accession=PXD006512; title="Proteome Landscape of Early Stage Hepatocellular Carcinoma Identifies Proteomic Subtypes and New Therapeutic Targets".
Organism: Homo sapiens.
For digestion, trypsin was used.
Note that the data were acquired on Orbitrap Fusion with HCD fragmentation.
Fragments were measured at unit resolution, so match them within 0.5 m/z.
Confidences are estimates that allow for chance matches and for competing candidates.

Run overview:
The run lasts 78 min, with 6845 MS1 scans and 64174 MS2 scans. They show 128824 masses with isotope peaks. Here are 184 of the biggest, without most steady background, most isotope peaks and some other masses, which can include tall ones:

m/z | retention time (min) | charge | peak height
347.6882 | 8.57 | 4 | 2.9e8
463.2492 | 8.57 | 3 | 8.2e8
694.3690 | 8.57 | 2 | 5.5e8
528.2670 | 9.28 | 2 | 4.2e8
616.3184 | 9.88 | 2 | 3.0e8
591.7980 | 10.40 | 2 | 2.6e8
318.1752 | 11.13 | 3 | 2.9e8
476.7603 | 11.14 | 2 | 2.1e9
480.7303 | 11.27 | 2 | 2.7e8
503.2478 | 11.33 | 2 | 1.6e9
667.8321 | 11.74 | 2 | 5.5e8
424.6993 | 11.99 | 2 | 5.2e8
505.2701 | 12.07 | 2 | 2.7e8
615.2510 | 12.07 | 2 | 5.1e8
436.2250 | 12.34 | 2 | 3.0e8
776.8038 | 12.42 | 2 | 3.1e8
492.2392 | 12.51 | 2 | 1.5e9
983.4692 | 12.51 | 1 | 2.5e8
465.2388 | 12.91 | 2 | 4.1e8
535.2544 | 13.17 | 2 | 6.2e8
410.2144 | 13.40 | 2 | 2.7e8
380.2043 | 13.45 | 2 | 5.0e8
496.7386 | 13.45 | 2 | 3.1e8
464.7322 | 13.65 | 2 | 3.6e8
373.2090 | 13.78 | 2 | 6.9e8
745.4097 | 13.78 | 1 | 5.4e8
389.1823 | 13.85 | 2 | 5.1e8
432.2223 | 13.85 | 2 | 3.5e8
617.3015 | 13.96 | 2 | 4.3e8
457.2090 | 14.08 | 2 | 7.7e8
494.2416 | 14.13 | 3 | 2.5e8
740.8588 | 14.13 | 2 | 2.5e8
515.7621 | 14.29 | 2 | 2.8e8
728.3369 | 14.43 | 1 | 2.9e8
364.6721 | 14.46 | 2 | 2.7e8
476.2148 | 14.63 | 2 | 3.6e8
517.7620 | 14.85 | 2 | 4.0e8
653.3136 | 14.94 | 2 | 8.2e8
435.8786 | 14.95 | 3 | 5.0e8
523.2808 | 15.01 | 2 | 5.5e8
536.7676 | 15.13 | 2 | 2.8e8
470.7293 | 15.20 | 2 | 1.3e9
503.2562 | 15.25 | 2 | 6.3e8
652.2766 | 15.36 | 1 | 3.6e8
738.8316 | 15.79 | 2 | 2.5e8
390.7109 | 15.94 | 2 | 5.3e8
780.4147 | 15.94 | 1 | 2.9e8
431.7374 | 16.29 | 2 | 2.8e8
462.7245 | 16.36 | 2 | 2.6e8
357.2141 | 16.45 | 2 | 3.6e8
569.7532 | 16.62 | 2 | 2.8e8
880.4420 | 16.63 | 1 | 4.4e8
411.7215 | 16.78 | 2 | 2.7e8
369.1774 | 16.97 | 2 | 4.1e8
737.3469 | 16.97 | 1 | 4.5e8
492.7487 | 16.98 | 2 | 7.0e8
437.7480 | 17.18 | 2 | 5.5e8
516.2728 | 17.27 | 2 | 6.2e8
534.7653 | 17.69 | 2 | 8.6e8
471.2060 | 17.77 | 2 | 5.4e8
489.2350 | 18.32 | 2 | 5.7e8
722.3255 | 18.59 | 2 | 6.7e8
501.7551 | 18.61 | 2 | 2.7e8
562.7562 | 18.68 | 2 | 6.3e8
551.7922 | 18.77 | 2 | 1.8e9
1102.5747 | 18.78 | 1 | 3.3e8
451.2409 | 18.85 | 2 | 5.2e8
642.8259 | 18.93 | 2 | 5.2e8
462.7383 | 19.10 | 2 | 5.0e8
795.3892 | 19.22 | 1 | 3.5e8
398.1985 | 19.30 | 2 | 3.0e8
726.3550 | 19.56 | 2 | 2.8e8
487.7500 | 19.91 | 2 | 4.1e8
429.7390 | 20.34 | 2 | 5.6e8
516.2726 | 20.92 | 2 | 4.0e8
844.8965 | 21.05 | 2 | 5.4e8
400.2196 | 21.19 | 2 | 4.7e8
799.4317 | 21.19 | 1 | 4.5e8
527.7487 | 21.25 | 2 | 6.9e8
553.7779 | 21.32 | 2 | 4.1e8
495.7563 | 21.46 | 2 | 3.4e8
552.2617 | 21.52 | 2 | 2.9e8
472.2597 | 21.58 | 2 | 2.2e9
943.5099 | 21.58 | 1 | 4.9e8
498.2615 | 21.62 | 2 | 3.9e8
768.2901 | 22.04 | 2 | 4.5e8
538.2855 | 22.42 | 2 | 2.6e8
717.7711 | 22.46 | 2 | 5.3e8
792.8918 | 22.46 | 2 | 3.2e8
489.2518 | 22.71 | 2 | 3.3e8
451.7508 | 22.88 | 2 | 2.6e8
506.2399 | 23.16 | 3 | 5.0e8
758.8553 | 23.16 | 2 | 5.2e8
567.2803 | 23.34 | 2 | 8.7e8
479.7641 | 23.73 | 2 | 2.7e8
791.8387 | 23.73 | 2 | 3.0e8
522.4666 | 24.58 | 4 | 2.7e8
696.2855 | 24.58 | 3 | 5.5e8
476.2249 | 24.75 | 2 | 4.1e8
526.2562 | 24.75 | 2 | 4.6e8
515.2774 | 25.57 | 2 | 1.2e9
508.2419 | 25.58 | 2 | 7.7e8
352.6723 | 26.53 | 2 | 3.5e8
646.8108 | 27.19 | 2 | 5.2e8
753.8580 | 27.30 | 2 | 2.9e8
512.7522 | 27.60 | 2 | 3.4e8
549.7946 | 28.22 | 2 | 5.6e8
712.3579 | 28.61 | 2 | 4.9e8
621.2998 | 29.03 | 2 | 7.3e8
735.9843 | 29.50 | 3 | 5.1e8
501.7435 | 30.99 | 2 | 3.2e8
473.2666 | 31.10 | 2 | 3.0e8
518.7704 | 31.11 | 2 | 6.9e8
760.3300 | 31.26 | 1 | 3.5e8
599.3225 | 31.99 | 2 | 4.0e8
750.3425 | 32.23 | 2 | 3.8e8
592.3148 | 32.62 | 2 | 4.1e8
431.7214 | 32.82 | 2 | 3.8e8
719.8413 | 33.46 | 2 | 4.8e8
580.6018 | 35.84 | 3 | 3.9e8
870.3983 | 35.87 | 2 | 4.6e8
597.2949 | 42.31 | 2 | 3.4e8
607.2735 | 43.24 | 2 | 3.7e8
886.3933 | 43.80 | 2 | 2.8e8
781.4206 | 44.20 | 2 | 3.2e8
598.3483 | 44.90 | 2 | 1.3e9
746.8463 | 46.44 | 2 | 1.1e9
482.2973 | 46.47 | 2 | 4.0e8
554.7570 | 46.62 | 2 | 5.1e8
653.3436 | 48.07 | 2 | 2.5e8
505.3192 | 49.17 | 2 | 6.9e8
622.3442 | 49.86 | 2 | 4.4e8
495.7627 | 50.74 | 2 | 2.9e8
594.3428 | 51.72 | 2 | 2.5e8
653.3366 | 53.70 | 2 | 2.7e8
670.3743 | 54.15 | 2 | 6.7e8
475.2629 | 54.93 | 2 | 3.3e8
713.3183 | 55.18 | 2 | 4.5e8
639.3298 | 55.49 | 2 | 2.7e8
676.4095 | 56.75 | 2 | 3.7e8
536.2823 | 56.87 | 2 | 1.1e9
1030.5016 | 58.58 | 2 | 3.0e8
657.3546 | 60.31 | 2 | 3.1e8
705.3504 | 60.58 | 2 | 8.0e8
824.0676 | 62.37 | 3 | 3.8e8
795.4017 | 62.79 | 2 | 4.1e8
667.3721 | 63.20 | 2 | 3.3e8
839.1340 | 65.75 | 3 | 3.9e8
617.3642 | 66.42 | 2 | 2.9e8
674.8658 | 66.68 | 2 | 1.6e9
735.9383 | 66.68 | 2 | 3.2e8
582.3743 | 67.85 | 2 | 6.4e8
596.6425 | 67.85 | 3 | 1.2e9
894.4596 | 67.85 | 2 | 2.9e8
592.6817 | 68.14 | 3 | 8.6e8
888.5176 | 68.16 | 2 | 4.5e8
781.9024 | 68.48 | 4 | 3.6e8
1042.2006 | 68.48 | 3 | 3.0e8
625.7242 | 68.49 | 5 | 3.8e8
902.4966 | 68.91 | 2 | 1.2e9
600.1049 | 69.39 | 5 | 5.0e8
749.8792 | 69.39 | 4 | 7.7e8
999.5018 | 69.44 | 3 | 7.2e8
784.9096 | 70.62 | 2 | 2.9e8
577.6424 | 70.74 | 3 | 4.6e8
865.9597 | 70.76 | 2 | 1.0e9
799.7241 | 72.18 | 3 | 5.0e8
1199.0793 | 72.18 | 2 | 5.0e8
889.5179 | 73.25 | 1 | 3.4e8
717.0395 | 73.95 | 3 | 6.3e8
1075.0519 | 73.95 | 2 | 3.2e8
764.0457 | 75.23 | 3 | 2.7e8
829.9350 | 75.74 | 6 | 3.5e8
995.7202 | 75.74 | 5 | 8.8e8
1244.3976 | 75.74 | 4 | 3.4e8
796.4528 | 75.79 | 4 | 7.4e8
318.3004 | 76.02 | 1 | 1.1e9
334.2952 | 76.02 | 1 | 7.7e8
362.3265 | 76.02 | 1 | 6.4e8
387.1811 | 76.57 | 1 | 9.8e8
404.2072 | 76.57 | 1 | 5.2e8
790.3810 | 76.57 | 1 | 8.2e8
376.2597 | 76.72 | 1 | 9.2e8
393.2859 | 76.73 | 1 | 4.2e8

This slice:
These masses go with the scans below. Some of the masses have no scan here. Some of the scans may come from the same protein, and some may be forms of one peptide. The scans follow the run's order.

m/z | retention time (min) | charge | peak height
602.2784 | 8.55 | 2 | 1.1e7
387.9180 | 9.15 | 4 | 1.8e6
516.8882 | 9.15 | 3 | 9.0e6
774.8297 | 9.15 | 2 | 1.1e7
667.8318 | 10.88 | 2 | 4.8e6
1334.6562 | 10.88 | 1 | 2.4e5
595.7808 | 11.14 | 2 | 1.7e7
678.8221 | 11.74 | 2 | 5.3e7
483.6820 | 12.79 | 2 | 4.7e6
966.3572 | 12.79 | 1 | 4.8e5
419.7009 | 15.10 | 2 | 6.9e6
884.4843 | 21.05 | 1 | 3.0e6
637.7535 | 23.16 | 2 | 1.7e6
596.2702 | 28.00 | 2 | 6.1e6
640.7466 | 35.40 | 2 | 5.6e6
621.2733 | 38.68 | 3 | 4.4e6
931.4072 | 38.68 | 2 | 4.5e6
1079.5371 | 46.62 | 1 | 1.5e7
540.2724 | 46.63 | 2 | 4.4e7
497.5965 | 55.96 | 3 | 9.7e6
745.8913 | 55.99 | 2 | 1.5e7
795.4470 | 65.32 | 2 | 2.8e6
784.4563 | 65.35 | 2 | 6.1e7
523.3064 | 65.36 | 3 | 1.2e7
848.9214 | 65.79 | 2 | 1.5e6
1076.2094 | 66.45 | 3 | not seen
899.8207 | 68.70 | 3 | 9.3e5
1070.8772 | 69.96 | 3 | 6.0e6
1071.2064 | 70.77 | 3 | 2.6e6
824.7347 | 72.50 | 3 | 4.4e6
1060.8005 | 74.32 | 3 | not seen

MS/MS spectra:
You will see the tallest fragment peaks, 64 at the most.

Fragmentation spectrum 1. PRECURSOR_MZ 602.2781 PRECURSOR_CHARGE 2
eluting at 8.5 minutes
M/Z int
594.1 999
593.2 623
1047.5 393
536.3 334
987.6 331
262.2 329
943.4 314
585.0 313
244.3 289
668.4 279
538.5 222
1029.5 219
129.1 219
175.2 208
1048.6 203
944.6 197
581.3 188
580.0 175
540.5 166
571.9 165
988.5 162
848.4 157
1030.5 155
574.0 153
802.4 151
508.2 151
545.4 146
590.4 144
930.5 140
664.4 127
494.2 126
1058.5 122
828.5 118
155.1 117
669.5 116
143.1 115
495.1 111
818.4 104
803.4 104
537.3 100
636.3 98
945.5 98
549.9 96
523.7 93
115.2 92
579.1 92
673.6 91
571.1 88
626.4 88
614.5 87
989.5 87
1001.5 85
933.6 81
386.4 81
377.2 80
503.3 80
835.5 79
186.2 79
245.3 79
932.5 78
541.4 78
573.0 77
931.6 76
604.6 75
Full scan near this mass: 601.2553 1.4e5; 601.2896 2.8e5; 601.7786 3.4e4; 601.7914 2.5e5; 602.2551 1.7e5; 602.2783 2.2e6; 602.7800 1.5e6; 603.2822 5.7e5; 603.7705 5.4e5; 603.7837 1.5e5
Candidate: unassigned

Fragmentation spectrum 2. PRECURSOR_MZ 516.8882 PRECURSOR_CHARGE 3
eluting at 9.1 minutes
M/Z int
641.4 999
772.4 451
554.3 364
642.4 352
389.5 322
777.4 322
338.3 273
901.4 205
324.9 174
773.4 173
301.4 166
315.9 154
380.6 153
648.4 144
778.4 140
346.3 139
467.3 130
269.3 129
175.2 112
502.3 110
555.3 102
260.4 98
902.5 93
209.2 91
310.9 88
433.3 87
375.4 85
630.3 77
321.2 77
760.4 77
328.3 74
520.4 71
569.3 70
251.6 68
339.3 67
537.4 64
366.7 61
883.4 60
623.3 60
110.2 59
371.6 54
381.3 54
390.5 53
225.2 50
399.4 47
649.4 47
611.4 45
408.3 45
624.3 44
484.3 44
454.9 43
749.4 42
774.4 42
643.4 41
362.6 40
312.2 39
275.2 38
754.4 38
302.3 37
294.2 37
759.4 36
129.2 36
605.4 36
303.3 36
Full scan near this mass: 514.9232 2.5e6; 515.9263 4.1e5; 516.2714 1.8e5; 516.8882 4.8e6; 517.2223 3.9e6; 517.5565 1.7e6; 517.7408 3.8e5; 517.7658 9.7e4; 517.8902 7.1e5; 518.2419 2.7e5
Candidate: AHHSSQEMSSEYR (very high, 99%)
Labelled peaks: 175.2 y1, 338.3 y2, 467.3 y3, 554.3 y4, 641.4 y5, 772.4 y6, 901.4 y7, 209.2 b2, 346.3 b3, 433.3 b4, 520.4 b5, 648.4 b6, 324.9 b6 2+, 777.4 b7, 389.5 b7 2+, 454.9 b8 2+, 537.4 y4-NH3, 623.3 y5-H2O, 754.4 y6-H2O, 883.4 y7-H2O, 328.3 b3-H2O, 502.3 b5-H2O, 630.3 b6-H2O, 315.9 b6-H2O 2+, 759.4 b7-H2O, 760.4 b7-NH3, 110.2 Imm-H, 555.3 y4 iso1, 642.4 y5 iso1, 649.4 b6 iso1, 773.4 y6 iso1, 778.4 b7 iso1, 902.5 y7 iso1

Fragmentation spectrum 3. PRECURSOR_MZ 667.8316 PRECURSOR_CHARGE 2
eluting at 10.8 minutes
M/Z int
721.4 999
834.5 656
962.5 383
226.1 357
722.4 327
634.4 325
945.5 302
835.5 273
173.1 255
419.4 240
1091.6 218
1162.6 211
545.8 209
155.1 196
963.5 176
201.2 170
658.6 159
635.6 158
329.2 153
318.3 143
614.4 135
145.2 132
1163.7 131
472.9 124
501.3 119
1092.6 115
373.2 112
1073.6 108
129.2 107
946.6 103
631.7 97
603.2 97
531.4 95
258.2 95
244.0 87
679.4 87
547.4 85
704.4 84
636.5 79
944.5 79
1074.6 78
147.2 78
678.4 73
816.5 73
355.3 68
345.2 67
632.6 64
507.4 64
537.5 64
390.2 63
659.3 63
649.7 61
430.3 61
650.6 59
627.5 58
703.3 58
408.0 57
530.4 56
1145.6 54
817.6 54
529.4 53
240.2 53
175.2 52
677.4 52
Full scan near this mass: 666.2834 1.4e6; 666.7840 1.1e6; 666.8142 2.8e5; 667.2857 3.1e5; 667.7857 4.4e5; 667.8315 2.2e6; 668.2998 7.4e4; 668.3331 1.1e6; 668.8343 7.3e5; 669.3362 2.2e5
Candidate: ATAEQISSQTGNK (very high, 99%)
Labelled peaks: 147.2 y1, 318.3 y3, 419.4 y4, 547.4 y5, 634.4 y6, 721.4 y7, 834.5 y8, 962.5 y9, 1091.6 y10, 1162.6 y11, 173.1 b2, 244.0 b3, 373.2 b4, 501.3 b5, 614.4 b6, 129.2 y1-H2O, 529.4 y5-H2O, 530.4 y5-NH3, 703.3 y7-H2O, 704.4 y7-NH3, 816.5 y8-H2O, 944.5 y9-H2O, 945.5 y9-NH3, 472.9 y9-H2O 2+, 1073.6 y10-H2O, 1145.6 y11-NH3, 155.1 b2-H2O, 226.1 b3-H2O, 355.3 b4-H2O, 145.2 a2, 345.2 a4, 635.6 y6 iso1, 722.4 y7 iso1, 835.5 y8 iso1, 946.6 y9-NH3 iso1, 963.5 y9 iso1, 1092.6 y10 iso1, 1163.7 y11 iso1

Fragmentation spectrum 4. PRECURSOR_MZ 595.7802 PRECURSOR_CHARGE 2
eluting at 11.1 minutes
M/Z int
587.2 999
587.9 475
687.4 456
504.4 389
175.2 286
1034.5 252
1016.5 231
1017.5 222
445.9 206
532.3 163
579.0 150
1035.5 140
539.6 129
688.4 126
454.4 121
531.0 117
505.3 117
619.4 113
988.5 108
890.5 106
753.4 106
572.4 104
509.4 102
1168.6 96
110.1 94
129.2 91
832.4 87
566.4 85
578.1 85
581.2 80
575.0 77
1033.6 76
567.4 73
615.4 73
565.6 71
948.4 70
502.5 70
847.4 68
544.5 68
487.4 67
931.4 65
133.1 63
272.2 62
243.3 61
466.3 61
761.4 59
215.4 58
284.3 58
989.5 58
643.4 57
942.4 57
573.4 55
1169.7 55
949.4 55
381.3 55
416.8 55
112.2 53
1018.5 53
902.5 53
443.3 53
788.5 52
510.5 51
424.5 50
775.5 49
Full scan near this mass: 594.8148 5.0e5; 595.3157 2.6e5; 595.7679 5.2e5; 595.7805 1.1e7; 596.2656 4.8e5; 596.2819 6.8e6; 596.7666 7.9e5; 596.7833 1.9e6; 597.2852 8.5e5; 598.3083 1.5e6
Candidate: LGIHEDSQNR + a sodium ion in place of a proton (+21.982 Da) (site open) (high, 90%)
Labelled peaks: 175.2 y1, 504.4 y4, 619.4 y5, 454.4 y7 2+, 539.6 y9 2+, 284.3 b3, 572.4 b5, 687.4 b6, 902.5 b8, 1016.5 b9, 272.2 y2-NH3, 487.4 y4-NH3, 753.4 y6-NH3, 890.5 y7-NH3, 988.5 a9, 587.2 precursor-H2O 2+, 110.1 Imm-H, 505.3 y4 iso1, 688.4 b6 iso1

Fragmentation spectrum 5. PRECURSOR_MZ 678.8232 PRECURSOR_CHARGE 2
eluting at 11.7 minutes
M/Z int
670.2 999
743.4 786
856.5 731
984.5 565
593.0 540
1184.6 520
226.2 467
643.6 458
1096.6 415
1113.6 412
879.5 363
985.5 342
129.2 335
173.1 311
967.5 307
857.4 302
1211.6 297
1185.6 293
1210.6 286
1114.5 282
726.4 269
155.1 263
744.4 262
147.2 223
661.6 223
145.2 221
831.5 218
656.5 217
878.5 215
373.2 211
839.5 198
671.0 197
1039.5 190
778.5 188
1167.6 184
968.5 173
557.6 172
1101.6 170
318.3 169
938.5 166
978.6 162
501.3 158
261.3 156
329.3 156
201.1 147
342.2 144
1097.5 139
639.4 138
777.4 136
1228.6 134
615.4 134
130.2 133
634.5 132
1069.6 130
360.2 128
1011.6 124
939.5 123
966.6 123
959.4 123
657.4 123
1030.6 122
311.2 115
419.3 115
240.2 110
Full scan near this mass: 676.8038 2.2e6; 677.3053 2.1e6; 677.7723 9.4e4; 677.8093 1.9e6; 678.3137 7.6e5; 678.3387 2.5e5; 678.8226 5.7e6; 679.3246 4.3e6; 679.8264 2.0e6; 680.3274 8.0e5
Candidate: no confident match

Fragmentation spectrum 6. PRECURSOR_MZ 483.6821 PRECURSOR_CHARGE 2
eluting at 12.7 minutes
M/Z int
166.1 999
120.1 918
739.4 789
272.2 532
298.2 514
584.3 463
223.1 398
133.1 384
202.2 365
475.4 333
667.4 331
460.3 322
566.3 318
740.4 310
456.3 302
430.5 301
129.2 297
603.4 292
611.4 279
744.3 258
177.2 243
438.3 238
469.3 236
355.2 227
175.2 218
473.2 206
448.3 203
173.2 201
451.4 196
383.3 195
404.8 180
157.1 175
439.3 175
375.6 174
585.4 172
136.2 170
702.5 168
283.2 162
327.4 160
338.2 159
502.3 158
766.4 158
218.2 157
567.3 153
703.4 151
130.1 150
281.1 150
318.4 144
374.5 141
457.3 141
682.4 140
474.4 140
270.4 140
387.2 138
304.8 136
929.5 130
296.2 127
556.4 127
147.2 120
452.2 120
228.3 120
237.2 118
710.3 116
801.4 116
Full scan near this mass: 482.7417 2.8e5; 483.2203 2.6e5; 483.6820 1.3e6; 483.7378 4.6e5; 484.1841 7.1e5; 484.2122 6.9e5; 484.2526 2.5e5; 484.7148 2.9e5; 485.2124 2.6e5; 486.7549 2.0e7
Candidate: C(+57.02)HGTQC(+57.02)GF (very high, 99%)
Labelled peaks: 166.1 y1, 223.1 y2, 383.3 y3, 298.2 b2, 355.2 b3, 456.3 b4, 584.3 b5, 744.3 b6, 801.4 b7, 438.3 b4-H2O, 566.3 b5-H2O, 133.1 a1, 120.1 Imm-F, 567.3 b5-H2O iso1, 585.4 b5 iso1

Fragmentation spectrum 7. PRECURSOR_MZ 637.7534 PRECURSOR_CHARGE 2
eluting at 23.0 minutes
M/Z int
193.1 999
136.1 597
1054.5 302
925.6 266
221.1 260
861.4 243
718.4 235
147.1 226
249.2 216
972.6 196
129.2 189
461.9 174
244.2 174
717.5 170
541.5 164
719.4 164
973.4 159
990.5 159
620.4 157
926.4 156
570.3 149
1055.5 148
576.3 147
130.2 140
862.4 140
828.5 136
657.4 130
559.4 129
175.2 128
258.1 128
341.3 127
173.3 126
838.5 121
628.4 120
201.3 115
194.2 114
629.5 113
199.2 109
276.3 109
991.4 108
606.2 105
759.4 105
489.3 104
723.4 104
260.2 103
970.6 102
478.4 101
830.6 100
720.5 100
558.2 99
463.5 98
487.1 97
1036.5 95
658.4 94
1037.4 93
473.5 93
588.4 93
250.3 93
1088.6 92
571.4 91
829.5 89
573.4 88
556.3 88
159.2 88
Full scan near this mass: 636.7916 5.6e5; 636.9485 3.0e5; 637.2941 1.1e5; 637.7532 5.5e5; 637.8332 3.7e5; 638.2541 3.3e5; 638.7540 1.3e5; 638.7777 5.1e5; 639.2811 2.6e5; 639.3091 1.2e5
Candidate: GYESDM(+15.99)NWEK (very high, 99%)
Labelled peaks: 147.1 y1, 276.3 y2, 576.3 y4, 723.4 y5, 838.5 y6, 925.6 y7, 463.5 y7 2+, 1054.5 y8, 221.1 b2, 129.2 y1-H2O, 1036.5 y8-H2O, 193.1 a2, 136.1 Imm-Y, 159.2 Imm-W, 926.4 y7 iso1, 1055.5 y8 iso1

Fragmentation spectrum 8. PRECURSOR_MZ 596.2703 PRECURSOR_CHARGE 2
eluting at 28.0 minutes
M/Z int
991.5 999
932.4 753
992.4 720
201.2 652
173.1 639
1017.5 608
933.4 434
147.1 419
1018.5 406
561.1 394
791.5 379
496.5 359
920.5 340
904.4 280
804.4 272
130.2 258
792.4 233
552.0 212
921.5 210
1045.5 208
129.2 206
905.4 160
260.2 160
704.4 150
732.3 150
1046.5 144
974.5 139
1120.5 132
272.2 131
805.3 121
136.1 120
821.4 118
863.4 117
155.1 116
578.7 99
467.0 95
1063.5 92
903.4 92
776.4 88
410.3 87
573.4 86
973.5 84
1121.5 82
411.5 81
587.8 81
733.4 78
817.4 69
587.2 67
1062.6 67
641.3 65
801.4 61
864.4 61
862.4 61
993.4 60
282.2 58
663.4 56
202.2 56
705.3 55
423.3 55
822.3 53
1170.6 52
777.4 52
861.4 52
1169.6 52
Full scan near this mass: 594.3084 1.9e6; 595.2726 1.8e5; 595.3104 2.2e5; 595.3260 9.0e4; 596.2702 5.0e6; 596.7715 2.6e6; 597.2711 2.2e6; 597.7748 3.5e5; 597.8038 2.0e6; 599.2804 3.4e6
Candidate: AEAESMYQIK with a sodium ion in place of a proton (+21.982 Da); the site is not settled (high, 90%)
Labelled peaks: 147.1 y1, 260.2 y2, 920.5 y7, 991.5 y8, 496.5 y8 2+, 1120.5 y9, 561.1 y9 2+, 201.2 b2, 272.2 b3, 423.3 b4, 641.3 b6, 804.4 b7, 932.4 b8, 1045.5 b9, 129.2 y1-H2O, 130.2 y1-NH3, 903.4 y7-NH3, 973.5 y8-H2O, 974.5 y8-NH3, 552.0 y9-H2O 2+, 173.1 a2, 776.4 a7, 904.4 a8, 136.1 Imm-Y, 805.3 b7 iso1, 921.5 y7 iso1, 933.4 b8 iso1, 992.4 y8 iso1, 1046.5 b9 iso1, 1121.5 y9 iso1

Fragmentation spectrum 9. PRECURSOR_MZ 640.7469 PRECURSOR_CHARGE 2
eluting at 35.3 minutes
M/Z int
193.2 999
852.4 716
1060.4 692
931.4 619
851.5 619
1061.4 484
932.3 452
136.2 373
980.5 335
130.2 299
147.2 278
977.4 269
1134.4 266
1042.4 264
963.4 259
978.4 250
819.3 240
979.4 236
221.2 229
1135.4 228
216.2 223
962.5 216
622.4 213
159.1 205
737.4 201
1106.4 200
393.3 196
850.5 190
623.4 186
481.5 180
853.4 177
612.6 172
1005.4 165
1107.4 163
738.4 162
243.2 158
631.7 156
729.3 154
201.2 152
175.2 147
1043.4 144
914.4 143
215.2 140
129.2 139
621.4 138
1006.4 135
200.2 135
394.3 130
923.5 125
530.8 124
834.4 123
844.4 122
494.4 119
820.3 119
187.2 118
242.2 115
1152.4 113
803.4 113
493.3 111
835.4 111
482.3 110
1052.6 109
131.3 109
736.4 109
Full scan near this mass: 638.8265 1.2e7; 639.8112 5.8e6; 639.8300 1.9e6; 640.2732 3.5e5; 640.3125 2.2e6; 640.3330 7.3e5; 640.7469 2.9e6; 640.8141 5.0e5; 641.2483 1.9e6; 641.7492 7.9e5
Compared with scan 7, this peptide measures about 5.99 Da heavier. Shared peaks include scan 7's b2 and y1. Moved by the same mass: that scan's y6 to 844.4, y7 to 931.4, y8 to 1060.4.
Candidate: GYESDMNWEK plus a sodium ion in place of a proton (+21.982 Da), site not determined (high, 90%)
Labelled peaks: 147.2 y1, 844.4 y6, 931.4 y7, 1060.4 y8, 530.8 y8 2+, 221.2 b2, 819.3 b7, 1005.4 b8, 1134.4 b9, 129.2 y1-H2O, 914.4 y7-NH3, 1042.4 y8-H2O, 193.2 a2, 977.4 a8, 1106.4 a9, 631.7 precursor-H2O 2+, 136.2 Imm-Y, 159.1 Imm-W, 820.3 b7 iso1, 932.3 y7 iso1, 1061.4 y8 iso1, 1135.4 b9 iso1

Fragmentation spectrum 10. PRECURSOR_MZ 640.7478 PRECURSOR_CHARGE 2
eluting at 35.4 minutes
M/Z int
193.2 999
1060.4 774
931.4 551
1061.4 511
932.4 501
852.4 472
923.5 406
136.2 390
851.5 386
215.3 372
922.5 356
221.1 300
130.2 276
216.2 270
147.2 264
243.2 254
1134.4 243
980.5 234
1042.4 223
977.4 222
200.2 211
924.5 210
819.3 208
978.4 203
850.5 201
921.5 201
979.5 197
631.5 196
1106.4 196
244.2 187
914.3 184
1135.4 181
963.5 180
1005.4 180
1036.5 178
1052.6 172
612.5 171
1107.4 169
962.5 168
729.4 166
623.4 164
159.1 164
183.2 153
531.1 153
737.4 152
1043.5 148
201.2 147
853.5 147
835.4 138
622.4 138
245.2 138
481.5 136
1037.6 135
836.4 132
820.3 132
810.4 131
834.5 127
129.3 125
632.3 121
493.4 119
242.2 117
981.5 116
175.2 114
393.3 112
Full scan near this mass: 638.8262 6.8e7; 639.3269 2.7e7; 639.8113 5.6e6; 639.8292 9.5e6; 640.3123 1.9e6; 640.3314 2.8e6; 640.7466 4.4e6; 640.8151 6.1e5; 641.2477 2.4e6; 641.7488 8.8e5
The same precursor as scan 9 and at about the same time. The peaks in common include scan 9's b2, b7, b8, b9, y1, y7 and y8.
Candidate: GYESDMNWEK and a sodium ion in place of a proton (+21.982 Da), position not fixed by the fragments (high, 90%)
Labelled peaks: 147.2 y1, 931.4 y7, 1060.4 y8, 612.5 y9 2+, 221.1 b2, 819.3 b7, 1005.4 b8, 1134.4 b9, 914.3 y7-NH3, 1042.4 y8-H2O, 193.2 a2, 977.4 a8, 136.2 Imm-Y, 159.1 Imm-W, 820.3 b7 iso1, 1043.5 y8-H2O iso1, 1061.4 y8 iso1, 1135.4 b9 iso1

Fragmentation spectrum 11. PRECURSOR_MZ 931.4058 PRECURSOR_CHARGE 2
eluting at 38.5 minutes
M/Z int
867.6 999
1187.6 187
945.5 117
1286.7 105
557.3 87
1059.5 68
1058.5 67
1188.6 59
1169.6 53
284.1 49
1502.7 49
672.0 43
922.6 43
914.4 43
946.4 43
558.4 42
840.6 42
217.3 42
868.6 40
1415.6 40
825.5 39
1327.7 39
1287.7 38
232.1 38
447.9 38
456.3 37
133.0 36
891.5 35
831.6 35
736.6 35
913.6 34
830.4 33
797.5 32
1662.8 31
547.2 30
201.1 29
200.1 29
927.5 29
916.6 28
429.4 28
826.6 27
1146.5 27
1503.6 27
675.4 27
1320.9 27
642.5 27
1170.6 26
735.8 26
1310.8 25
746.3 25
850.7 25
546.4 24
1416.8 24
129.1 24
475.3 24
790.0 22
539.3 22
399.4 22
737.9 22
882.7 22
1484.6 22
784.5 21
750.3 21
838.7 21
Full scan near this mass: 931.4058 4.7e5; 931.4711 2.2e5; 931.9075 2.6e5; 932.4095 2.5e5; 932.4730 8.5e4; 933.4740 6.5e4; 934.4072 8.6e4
Candidate: GAAC(+57.02)SEVEIDC(+57.02)LTGDHK (very high, 99%)
Labelled peaks: 284.1 y2, 456.3 y4, 557.3 y5, 830.4 y7, 945.5 y8, 1058.5 y9, 1187.6 y10, 1286.7 y11, 1415.6 y12, 1502.7 y13, 1662.8 y14, 867.6 y15 2+, 129.1 b2, 200.1 b3, 675.4 b7, 539.3 y5-H2O, 927.5 y8-H2O, 1169.6 y10-H2O, 1484.6 y13-H2O, 922.6 precursor-H2O 2+, 558.4 y5 iso1, 946.4 y8 iso1, 1188.6 y10 iso1, 1416.8 y12 iso1, 1503.6 y13 iso1

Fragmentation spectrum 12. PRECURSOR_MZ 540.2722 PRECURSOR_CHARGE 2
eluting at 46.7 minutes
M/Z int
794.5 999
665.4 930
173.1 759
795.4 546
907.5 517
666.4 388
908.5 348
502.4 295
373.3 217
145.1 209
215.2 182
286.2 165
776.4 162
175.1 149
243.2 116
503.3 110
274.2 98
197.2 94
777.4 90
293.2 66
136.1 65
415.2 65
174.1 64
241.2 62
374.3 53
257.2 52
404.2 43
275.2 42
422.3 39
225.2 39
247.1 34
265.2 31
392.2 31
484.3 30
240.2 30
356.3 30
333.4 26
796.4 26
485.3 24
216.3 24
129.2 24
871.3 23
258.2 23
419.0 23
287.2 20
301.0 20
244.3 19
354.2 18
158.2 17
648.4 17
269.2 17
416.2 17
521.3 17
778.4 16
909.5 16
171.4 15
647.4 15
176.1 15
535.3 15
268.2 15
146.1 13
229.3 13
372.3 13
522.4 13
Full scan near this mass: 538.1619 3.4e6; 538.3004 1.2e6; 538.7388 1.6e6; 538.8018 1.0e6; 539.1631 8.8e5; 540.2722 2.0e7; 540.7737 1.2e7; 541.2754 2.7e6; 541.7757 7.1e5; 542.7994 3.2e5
Candidate: TLAEAC(+57.02)MKR (high, 95%)
Labelled peaks: 175.1 y1, 665.4 y5, 333.4 y5 2+, 794.5 y6, 215.2 b2, 286.2 b3, 415.2 b4, 776.4 y6-H2O, 197.2 b2-H2O, 666.4 y5 iso1, 795.4 y6 iso1

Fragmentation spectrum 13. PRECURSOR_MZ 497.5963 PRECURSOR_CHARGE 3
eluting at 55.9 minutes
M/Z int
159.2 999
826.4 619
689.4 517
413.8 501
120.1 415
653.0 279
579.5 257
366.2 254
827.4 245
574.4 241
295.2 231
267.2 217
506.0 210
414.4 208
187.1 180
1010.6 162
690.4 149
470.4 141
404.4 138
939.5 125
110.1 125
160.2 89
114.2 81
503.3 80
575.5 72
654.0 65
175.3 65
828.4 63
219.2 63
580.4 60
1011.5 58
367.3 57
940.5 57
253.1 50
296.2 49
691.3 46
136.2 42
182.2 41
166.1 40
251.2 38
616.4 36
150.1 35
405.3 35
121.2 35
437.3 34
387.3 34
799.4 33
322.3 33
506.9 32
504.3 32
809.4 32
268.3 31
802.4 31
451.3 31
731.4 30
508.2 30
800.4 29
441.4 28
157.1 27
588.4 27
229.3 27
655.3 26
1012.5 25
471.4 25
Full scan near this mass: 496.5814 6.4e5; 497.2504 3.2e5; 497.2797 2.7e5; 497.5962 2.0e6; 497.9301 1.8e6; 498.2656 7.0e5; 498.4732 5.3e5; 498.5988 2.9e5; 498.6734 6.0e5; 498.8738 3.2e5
Candidate: SVFFAIHDAVSAAR (very high, 99%)
Labelled peaks: 175.3 y1, 404.4 y4, 503.3 y5, 574.4 y6, 689.4 y7, 826.4 y8, 413.8 y8 2+, 939.5 y9, 470.4 y9 2+, 1010.6 y10, 506.0 y10 2+, 579.5 y11 2+, 653.0 y12 2+, 187.1 b2, 802.4 b7, 157.1 y1-H2O, 809.4 y8-NH3, 159.2 a2 or y3 2+, 110.1 Imm-H, 120.1 Imm-F, 405.3 y4 iso1, 504.3 y5 iso1, 575.5 y6 iso1, 690.4 y7 iso1, 827.4 y8 iso1, 940.5 y9 iso1, 1011.5 y10 iso1

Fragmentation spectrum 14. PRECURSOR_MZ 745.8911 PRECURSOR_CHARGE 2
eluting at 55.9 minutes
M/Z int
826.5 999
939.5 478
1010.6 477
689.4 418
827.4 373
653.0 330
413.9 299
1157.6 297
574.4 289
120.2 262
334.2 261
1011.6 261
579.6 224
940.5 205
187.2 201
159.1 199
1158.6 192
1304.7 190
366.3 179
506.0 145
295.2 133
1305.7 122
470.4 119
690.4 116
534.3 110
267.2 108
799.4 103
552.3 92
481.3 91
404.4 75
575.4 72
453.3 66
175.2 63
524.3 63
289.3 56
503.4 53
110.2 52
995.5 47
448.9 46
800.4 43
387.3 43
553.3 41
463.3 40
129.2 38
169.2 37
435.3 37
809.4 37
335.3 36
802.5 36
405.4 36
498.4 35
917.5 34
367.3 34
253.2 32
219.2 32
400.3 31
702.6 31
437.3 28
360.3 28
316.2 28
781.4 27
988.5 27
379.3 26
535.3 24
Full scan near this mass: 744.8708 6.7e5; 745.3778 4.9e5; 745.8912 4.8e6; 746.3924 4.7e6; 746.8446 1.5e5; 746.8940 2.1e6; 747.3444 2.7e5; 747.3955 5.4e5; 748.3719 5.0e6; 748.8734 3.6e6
Same neutral mass as scan 13, in a different charge state and at about the same time. The peaks in common include that scan's y8, y8 2+, y9, y9 2+, y10, y10 2+, y11 2+ and y12 2+.
Candidate: SVFFAIHDAVSAAR (very high, 99%)
Labelled peaks: 175.2 y1, 404.4 y4, 503.4 y5, 574.4 y6, 689.4 y7, 826.5 y8, 413.9 y8 2+, 939.5 y9, 470.4 y9 2+, 1010.6 y10, 506.0 y10 2+, 1157.6 y11, 579.6 y11 2+, 1304.7 y12, 653.0 y12 2+, 702.6 y13 2+, 187.2 b2, 334.2 b3, 481.3 b4, 552.3 b5, 802.5 b7, 917.5 b8, 988.5 b9, 387.3 y4-NH3, 809.4 y8-NH3, 169.2 b2-H2O, 316.2 b3-H2O, 463.3 b4-H2O, 534.3 b5-H2O, 159.1 a2, 453.3 a4, 524.3 a5, 110.2 Imm-H, 120.2 Imm-F, 535.3 b5-H2O iso1, 553.3 b5 iso1, 575.4 y6 iso1, 690.4 y7 iso1, 827.4 y8 iso1, 940.5 y9 iso1, 1011.6 y10 iso1, 1158.6 y11 iso1, 1305.7 y12 iso1

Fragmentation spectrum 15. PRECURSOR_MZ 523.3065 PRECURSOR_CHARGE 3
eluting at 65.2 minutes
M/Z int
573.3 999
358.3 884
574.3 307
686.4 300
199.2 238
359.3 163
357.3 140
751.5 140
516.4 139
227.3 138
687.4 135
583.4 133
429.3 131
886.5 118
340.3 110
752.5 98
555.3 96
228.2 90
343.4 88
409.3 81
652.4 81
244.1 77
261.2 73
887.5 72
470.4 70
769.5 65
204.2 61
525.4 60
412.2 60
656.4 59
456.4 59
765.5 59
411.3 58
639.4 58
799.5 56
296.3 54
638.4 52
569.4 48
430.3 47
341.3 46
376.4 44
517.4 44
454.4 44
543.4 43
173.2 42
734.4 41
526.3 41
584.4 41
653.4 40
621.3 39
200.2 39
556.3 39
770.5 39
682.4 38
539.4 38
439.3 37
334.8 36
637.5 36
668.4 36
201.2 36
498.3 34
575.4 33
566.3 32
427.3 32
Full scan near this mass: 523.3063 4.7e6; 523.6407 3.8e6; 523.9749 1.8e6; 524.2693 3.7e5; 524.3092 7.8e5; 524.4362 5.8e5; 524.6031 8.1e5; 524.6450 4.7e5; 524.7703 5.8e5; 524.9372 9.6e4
Candidate: LILNEVSLLGSAPGGK (very high, 99%)
Labelled peaks: 204.2 y2, 261.2 y3, 358.3 y4, 429.3 y5, 516.4 y6, 573.3 y7, 686.4 y8, 799.5 y9, 886.5 y10, 227.3 b2, 340.3 b3, 454.4 b4, 583.4 b5, 682.4 b6, 769.5 b7, 244.1 y3-NH3, 411.3 y5-H2O, 412.2 y5-NH3, 555.3 y7-H2O, 566.3 b5-NH3, 751.5 b7-H2O, 199.2 a2, 359.3 y4 iso1, 430.3 y5 iso1, 517.4 y6 iso1, 574.3 y7 iso1, 584.4 b5 iso1, 687.4 y8 iso1, 770.5 b7 iso1, 887.5 y10 iso1

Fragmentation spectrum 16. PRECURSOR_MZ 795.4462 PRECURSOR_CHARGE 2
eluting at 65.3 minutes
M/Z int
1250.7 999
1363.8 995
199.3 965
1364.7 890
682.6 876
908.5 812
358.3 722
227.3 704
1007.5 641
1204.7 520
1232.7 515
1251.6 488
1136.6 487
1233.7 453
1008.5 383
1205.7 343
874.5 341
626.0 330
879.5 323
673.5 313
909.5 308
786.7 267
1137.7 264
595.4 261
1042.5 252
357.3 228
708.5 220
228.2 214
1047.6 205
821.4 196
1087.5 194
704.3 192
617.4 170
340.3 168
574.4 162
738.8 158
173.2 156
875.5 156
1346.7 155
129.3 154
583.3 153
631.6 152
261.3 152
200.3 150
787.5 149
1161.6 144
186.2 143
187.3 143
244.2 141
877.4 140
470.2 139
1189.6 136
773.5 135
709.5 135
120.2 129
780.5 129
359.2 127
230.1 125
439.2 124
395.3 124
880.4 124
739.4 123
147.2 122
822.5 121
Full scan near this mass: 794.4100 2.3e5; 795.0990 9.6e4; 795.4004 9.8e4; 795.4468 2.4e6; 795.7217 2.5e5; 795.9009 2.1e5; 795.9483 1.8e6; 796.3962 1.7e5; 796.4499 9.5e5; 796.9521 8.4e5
Candidate: no reliable match

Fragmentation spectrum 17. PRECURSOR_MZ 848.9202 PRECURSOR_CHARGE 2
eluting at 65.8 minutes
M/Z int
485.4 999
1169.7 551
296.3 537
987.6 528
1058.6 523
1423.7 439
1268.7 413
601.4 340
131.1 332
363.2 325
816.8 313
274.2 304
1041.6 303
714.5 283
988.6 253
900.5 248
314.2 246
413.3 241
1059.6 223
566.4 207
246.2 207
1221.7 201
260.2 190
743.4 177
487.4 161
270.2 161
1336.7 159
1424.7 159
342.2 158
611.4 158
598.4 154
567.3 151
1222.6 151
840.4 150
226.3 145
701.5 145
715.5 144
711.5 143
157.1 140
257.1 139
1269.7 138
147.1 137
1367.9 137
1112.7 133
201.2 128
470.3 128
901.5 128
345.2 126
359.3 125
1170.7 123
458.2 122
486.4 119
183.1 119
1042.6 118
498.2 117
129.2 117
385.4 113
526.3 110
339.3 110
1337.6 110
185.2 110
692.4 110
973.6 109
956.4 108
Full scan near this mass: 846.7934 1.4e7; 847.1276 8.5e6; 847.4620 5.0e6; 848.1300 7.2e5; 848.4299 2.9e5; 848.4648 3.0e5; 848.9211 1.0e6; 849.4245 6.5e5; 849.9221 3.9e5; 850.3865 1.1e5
Candidate: LC(+57.02)SDYASWINGAVIK (very high, 99%)
Labelled peaks: 147.1 y1, 260.2 y2, 359.3 y3, 487.4 y5, 601.4 y6, 714.5 y7, 900.5 y8, 987.6 y9, 1058.6 y10, 1221.7 y11, 1336.7 y12, 1423.7 y13, 274.2 b2, 129.2 y1-H2O, 342.2 y3-NH3, 413.3 y4-NH3, 470.3 y5-NH3, 485.4 y9-H2O 2+, 1041.6 y10-NH3, 458.2 b4-H2O, 692.4 b6-H2O, 246.2 a2, 611.4 y11 2+ or a5, 715.5 y7 iso1, 901.5 y8 iso1, 988.6 y9 iso1, 1042.6 y10-NH3 iso1, 1059.6 y10 iso1, 1222.6 y11 iso1, 1337.6 y12 iso1, 1424.7 y13 iso1

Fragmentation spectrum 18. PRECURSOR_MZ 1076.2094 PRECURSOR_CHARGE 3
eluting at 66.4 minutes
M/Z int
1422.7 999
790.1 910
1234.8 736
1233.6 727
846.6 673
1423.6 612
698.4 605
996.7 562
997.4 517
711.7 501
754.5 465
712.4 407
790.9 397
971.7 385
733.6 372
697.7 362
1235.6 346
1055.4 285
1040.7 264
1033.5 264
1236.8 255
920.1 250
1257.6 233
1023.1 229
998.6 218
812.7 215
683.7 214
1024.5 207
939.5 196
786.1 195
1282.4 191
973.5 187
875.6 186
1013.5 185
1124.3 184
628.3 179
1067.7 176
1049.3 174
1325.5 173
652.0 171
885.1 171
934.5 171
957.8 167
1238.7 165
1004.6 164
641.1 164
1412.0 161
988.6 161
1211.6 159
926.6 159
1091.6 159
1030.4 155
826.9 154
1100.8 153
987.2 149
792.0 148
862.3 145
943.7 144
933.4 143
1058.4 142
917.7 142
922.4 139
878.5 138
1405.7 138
Candidate: IPAIC(+57.02)DM(+15.99)PTELHIALLPPSQNSNTLYSSK (high, 90%)
Labelled peaks: 698.4 y6, 1013.5 y9, 1325.5 y12, 1422.7 y13, 1257.6 b11, 697.7 b12 2+, 754.5 b13 2+, 790.1 b14 2+, 846.6 b15 2+, 1211.6 y11-NH3, 997.4 b9-H2O, 998.6 b9-H2O iso1, 1423.6 y13 iso1

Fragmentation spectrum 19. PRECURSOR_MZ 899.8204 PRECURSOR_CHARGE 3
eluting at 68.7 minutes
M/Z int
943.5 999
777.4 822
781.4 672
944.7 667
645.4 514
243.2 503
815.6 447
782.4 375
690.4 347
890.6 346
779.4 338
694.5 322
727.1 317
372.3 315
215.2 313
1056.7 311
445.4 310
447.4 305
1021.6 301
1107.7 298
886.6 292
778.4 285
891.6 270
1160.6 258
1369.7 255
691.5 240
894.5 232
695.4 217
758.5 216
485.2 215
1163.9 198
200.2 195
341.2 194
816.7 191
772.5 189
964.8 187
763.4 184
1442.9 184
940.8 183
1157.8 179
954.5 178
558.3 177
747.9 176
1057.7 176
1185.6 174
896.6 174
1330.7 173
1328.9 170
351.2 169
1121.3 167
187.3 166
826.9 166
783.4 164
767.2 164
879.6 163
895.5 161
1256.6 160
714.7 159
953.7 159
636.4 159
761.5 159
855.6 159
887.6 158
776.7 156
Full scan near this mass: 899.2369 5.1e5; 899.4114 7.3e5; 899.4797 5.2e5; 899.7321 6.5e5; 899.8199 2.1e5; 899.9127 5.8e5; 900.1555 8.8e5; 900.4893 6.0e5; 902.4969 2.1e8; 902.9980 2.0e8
Candidate: IEELSVVNHAYN(+0.98)GLTLGAGLSLAQVK (moderate, 75%)
Labelled peaks: 445.4 y4, 558.3 y5, 645.4 y6, 758.5 y7, 815.6 y8, 886.6 y9, 943.5 y10, 1056.7 y11, 1157.8 y12, 1442.9 y15, 964.8 y19 2+, 1163.9 y23 2+, 243.2 b2, 372.3 b3, 485.2 b4, 1021.6 b9, 714.7 b13 2+, 215.2 a2, 816.7 y8 iso1, 887.6 y9 iso1, 944.7 y10 iso1, 1057.7 y11 iso1

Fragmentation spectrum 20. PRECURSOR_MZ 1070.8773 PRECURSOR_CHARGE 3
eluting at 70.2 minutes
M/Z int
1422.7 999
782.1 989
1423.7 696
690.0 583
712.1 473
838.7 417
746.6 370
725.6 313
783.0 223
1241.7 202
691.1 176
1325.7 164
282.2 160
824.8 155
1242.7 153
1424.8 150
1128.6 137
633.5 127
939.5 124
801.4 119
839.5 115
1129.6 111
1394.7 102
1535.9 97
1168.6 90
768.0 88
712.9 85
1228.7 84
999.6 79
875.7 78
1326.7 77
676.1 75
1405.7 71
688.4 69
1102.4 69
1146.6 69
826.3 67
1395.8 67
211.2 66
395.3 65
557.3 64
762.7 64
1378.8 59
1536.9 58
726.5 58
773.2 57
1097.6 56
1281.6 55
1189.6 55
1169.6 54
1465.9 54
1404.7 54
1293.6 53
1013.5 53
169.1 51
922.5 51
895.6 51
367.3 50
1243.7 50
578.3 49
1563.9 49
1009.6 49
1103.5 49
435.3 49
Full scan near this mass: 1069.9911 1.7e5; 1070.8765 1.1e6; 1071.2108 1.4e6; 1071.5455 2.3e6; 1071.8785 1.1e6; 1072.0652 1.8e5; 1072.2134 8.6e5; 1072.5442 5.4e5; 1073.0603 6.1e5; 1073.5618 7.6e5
Compared with scan 18, the neutral mass is about 16.00 Da lighter. The peaks in common include that scan's y9, y12 and y13. Shifted by that mass, divided by the ion's charge: that scan's b11 to 1241.7, b12 2+ to 690.0, b13 2+ to 746.6, b14 2+ to 782.1, b15 2+ to 838.7.
Candidate: IPAIC(+57.02)DMPTELHIALLPPSQNSNTLYSSK (very high, 99%)
Labelled peaks: 1013.5 y9, 1228.7 y11, 1325.7 y12, 1422.7 y13, 712.1 y13 2+, 1535.9 y14, 824.8 y15 2+, 939.5 y25 3+, 211.2 b2, 282.2 b3, 395.3 b4, 801.4 b7, 999.6 b9, 1128.6 b10, 1241.7 b11, 690.0 b12 2+, 746.6 b13 2+, 782.1 b14 2+, 838.7 b15 2+, 1404.7 y13-H2O, 1405.7 y13-NH3, 1097.6 y20-H2O 2+, 367.3 a4, 1129.6 b10 iso1, 1242.7 b11 iso1, 1326.7 y12 iso1, 1423.7 y13 iso1, 1536.9 y14 iso1

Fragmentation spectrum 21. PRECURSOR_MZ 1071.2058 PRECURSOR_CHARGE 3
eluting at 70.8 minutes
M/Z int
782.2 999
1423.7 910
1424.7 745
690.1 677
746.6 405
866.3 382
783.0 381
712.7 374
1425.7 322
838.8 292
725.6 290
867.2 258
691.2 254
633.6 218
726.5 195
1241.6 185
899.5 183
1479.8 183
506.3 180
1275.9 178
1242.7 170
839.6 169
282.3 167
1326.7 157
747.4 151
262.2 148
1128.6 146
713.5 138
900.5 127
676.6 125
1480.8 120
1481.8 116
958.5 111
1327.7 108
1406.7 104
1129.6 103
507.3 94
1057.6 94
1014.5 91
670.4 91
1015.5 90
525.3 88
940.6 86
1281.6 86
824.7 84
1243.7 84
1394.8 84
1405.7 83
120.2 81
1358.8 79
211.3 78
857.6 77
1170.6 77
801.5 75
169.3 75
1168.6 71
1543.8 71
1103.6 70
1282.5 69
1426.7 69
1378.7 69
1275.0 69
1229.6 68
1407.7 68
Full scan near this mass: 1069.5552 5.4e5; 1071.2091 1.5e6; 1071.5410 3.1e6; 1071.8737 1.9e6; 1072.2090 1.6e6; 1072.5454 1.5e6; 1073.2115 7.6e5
Compared with scan 20, the neutral mass is about 0.99 Da heavier. Recurring here: scan 20's b3, b7, b10, b11, b12 2+, b13 2+, b14 2+ and b15 2+.
Candidate: IPAIC(+57.02)DMPTELHIALLPPSQN(+0.98)SNTLYSSK (low, 55%); IPAIC(+57.02)DMPTELHIALLPPSQNSN(+0.98)TLYSSK (very low, 35%)
Same sequence; the site is what is uncertain.
Labelled peaks, taking the likeliest candidate: 899.5 y8, 1014.5 y9, 1229.6 y11, 1326.7 y12, 1423.7 y13, 712.7 y13 2+, 211.3 b2, 282.3 b3, 670.4 b6, 801.5 b7, 1128.6 b10, 1241.6 b11, 1378.7 b12, 690.1 b12 2+, 746.6 b13 2+, 782.2 b14 2+, 838.8 b15 2+, 1405.7 y13-H2O, 1406.7 y13-NH3, 900.5 y8 iso1, 1129.6 b10 iso1, 1242.7 b11 iso1, 1327.7 y12 iso1, 1407.7 y13-NH3 iso1, 1424.7 y13 iso1

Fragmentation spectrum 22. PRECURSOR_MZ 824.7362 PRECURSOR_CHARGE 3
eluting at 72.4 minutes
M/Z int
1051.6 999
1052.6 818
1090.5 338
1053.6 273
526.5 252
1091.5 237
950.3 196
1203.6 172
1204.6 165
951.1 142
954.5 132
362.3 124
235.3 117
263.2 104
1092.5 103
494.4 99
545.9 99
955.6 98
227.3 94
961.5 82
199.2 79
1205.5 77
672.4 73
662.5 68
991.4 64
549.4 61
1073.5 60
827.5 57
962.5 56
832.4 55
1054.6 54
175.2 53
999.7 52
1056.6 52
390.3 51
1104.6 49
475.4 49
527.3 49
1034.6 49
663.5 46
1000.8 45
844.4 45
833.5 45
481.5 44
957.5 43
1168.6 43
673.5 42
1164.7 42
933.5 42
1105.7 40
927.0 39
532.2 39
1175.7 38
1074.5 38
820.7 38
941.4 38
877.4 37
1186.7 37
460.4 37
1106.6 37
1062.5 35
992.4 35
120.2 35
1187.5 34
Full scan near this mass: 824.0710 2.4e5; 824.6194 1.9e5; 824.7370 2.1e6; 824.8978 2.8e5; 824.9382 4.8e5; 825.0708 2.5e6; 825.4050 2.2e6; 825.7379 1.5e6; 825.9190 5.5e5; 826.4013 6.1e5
Candidate: VFIM(+57.02)DNC(+57.02)EELIPEYLNFIR (very low, 30%); VFIMD(+57.02)NC(+57.02)EELIPEYLNFIR (very low, 20%); VFIMDNC(+57.02)EE(+57.02)LIPEYLNFIR (very low, 15%); VFIMDNC(+57.02)E(+57.02)ELIPEYLNFIR (very low, 5%)
Same sequence; the site is what is uncertain.
Labelled peaks, taking the likeliest candidate: 175.2 y1, 549.4 y4, 662.5 y5, 954.5 y7, 1051.6 y8, 526.5 y8 2+, 1164.7 y9, 1034.6 y8-NH3, 120.2 Imm-F, 955.6 y7 iso1, 1052.6 y8 iso1

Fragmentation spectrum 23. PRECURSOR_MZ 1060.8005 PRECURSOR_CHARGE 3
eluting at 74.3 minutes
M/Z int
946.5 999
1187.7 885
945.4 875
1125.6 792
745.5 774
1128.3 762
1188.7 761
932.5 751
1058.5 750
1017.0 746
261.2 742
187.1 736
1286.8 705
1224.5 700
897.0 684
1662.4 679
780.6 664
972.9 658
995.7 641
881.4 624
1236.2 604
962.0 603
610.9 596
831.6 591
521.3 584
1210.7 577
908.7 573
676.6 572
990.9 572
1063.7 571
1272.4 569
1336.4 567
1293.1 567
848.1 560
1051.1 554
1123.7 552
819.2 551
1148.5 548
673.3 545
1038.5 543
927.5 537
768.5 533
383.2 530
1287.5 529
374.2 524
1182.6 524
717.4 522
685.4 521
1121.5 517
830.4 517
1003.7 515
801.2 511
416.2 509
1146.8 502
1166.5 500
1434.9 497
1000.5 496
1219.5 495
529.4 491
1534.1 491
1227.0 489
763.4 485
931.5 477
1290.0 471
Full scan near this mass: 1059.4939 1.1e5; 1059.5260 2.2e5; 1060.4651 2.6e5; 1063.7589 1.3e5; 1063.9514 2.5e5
Candidate: GEGQPFEYFVYGAAC(+57.02)SEVEIDC(+57.02)LTGDHK selected as M+2 (high, 85%)
Labelled peaks: 830.4 y7, 945.4 y8, 1058.5 y9, 1187.7 y10, 1286.8 y11, 931.5 y17 2+, 187.1 b2, 1188.7 y10 iso1

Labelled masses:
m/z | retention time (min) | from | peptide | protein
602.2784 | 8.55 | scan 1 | no label | -
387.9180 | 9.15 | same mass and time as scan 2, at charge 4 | AHHSSQEMSSEYR | PCYT2
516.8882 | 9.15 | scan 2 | AHHSSQEMSSEYR | PCYT2
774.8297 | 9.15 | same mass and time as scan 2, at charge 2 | AHHSSQEMSSEYR | PCYT2
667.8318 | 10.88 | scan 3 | ATAEQISSQTGNK | DECR1
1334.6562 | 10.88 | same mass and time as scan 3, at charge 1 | ATAEQISSQTGNK | DECR1
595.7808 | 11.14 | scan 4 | LGIHEDSQNR + a sodium ion in place of a proton (+21.982 Da) (site open) | HSP90AA1
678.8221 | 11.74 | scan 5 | no label | -
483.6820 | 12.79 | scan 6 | C(+57.02)HGTQC(+57.02)GF | AOX1
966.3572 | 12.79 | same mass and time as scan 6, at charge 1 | C(+57.02)HGTQC(+57.02)GF | AOX1
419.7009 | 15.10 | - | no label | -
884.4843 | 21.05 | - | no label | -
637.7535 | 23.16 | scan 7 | GYESDM(+15.99)NWEK | AOX1
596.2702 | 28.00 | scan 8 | AEAESMYQIK plus a sodium ion in place of a proton (+21.982 Da), site not determined | KRT8 (or a close relative)
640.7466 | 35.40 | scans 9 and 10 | GYESDMNWEK + a sodium ion in place of a proton (+21.982 Da) (site open) | AOX1
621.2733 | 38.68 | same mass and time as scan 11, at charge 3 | GAAC(+57.02)SEVEIDC(+57.02)LTGDHK | AOX1
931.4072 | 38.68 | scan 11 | GAAC(+57.02)SEVEIDC(+57.02)LTGDHK | AOX1
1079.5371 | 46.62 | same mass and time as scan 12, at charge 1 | TLAEAC(+57.02)MKR | DSC2
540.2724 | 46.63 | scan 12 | TLAEAC(+57.02)MKR | DSC2
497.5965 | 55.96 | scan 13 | SVFFAIHDAVSAAR | AOX1
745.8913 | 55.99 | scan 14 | SVFFAIHDAVSAAR | AOX1
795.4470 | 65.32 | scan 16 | no label | -
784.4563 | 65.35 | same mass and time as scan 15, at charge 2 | LILNEVSLLGSAPGGK | AOX1
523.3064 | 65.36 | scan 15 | LILNEVSLLGSAPGGK | AOX1
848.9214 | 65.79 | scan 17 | LC(+57.02)SDYASWINGAVIK | DECR1
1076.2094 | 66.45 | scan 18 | IPAIC(+57.02)DM(+15.99)PTELHIALLPPSQNSNTLYSSK | AOX1
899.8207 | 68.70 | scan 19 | IEELSVVNHAYN(+0.98)GLTLGAGLSLAQVK (uncertain) | AOX1, if the peptide is right
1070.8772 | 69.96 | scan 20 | IPAIC(+57.02)DMPTELHIALLPPSQNSNTLYSSK | AOX1
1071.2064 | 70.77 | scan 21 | IPAIC(+57.02)DMPTELHIALLPPSQN(+0.98)SNTLYSSK (site uncertain) | AOX1
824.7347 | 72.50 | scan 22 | VFIM(+57.02)DNC(+57.02)EELIPEYLNFIR (only a guess) | HSP90AA1, if the peptide is right
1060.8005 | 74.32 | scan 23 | GEGQPFEYFVYGAAC(+57.02)SEVEIDC(+57.02)LTGDHK selected as M+2 | AOX1

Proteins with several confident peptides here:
- Scans 3 and 17: 2 peptides of 2,4-dienoyl-CoA reductase [(3E)-enoyl-CoA-producing], mitochondrial (DECR1, Q16698). These scans cover residues 98-110 and 284-298 of its 335 residues.
- Scans 6, 7, 9, 10, 11, 13, 14, 15, 18, 20, 21 and 23: 7 peptides of Aldehyde oxidase (AOX1, Q06278). These scans cover residues 109-116, 496-511, 1144-1181, 1238-1266 and 1278-1291 of its 1338 residues. Scan 19 may belong here too.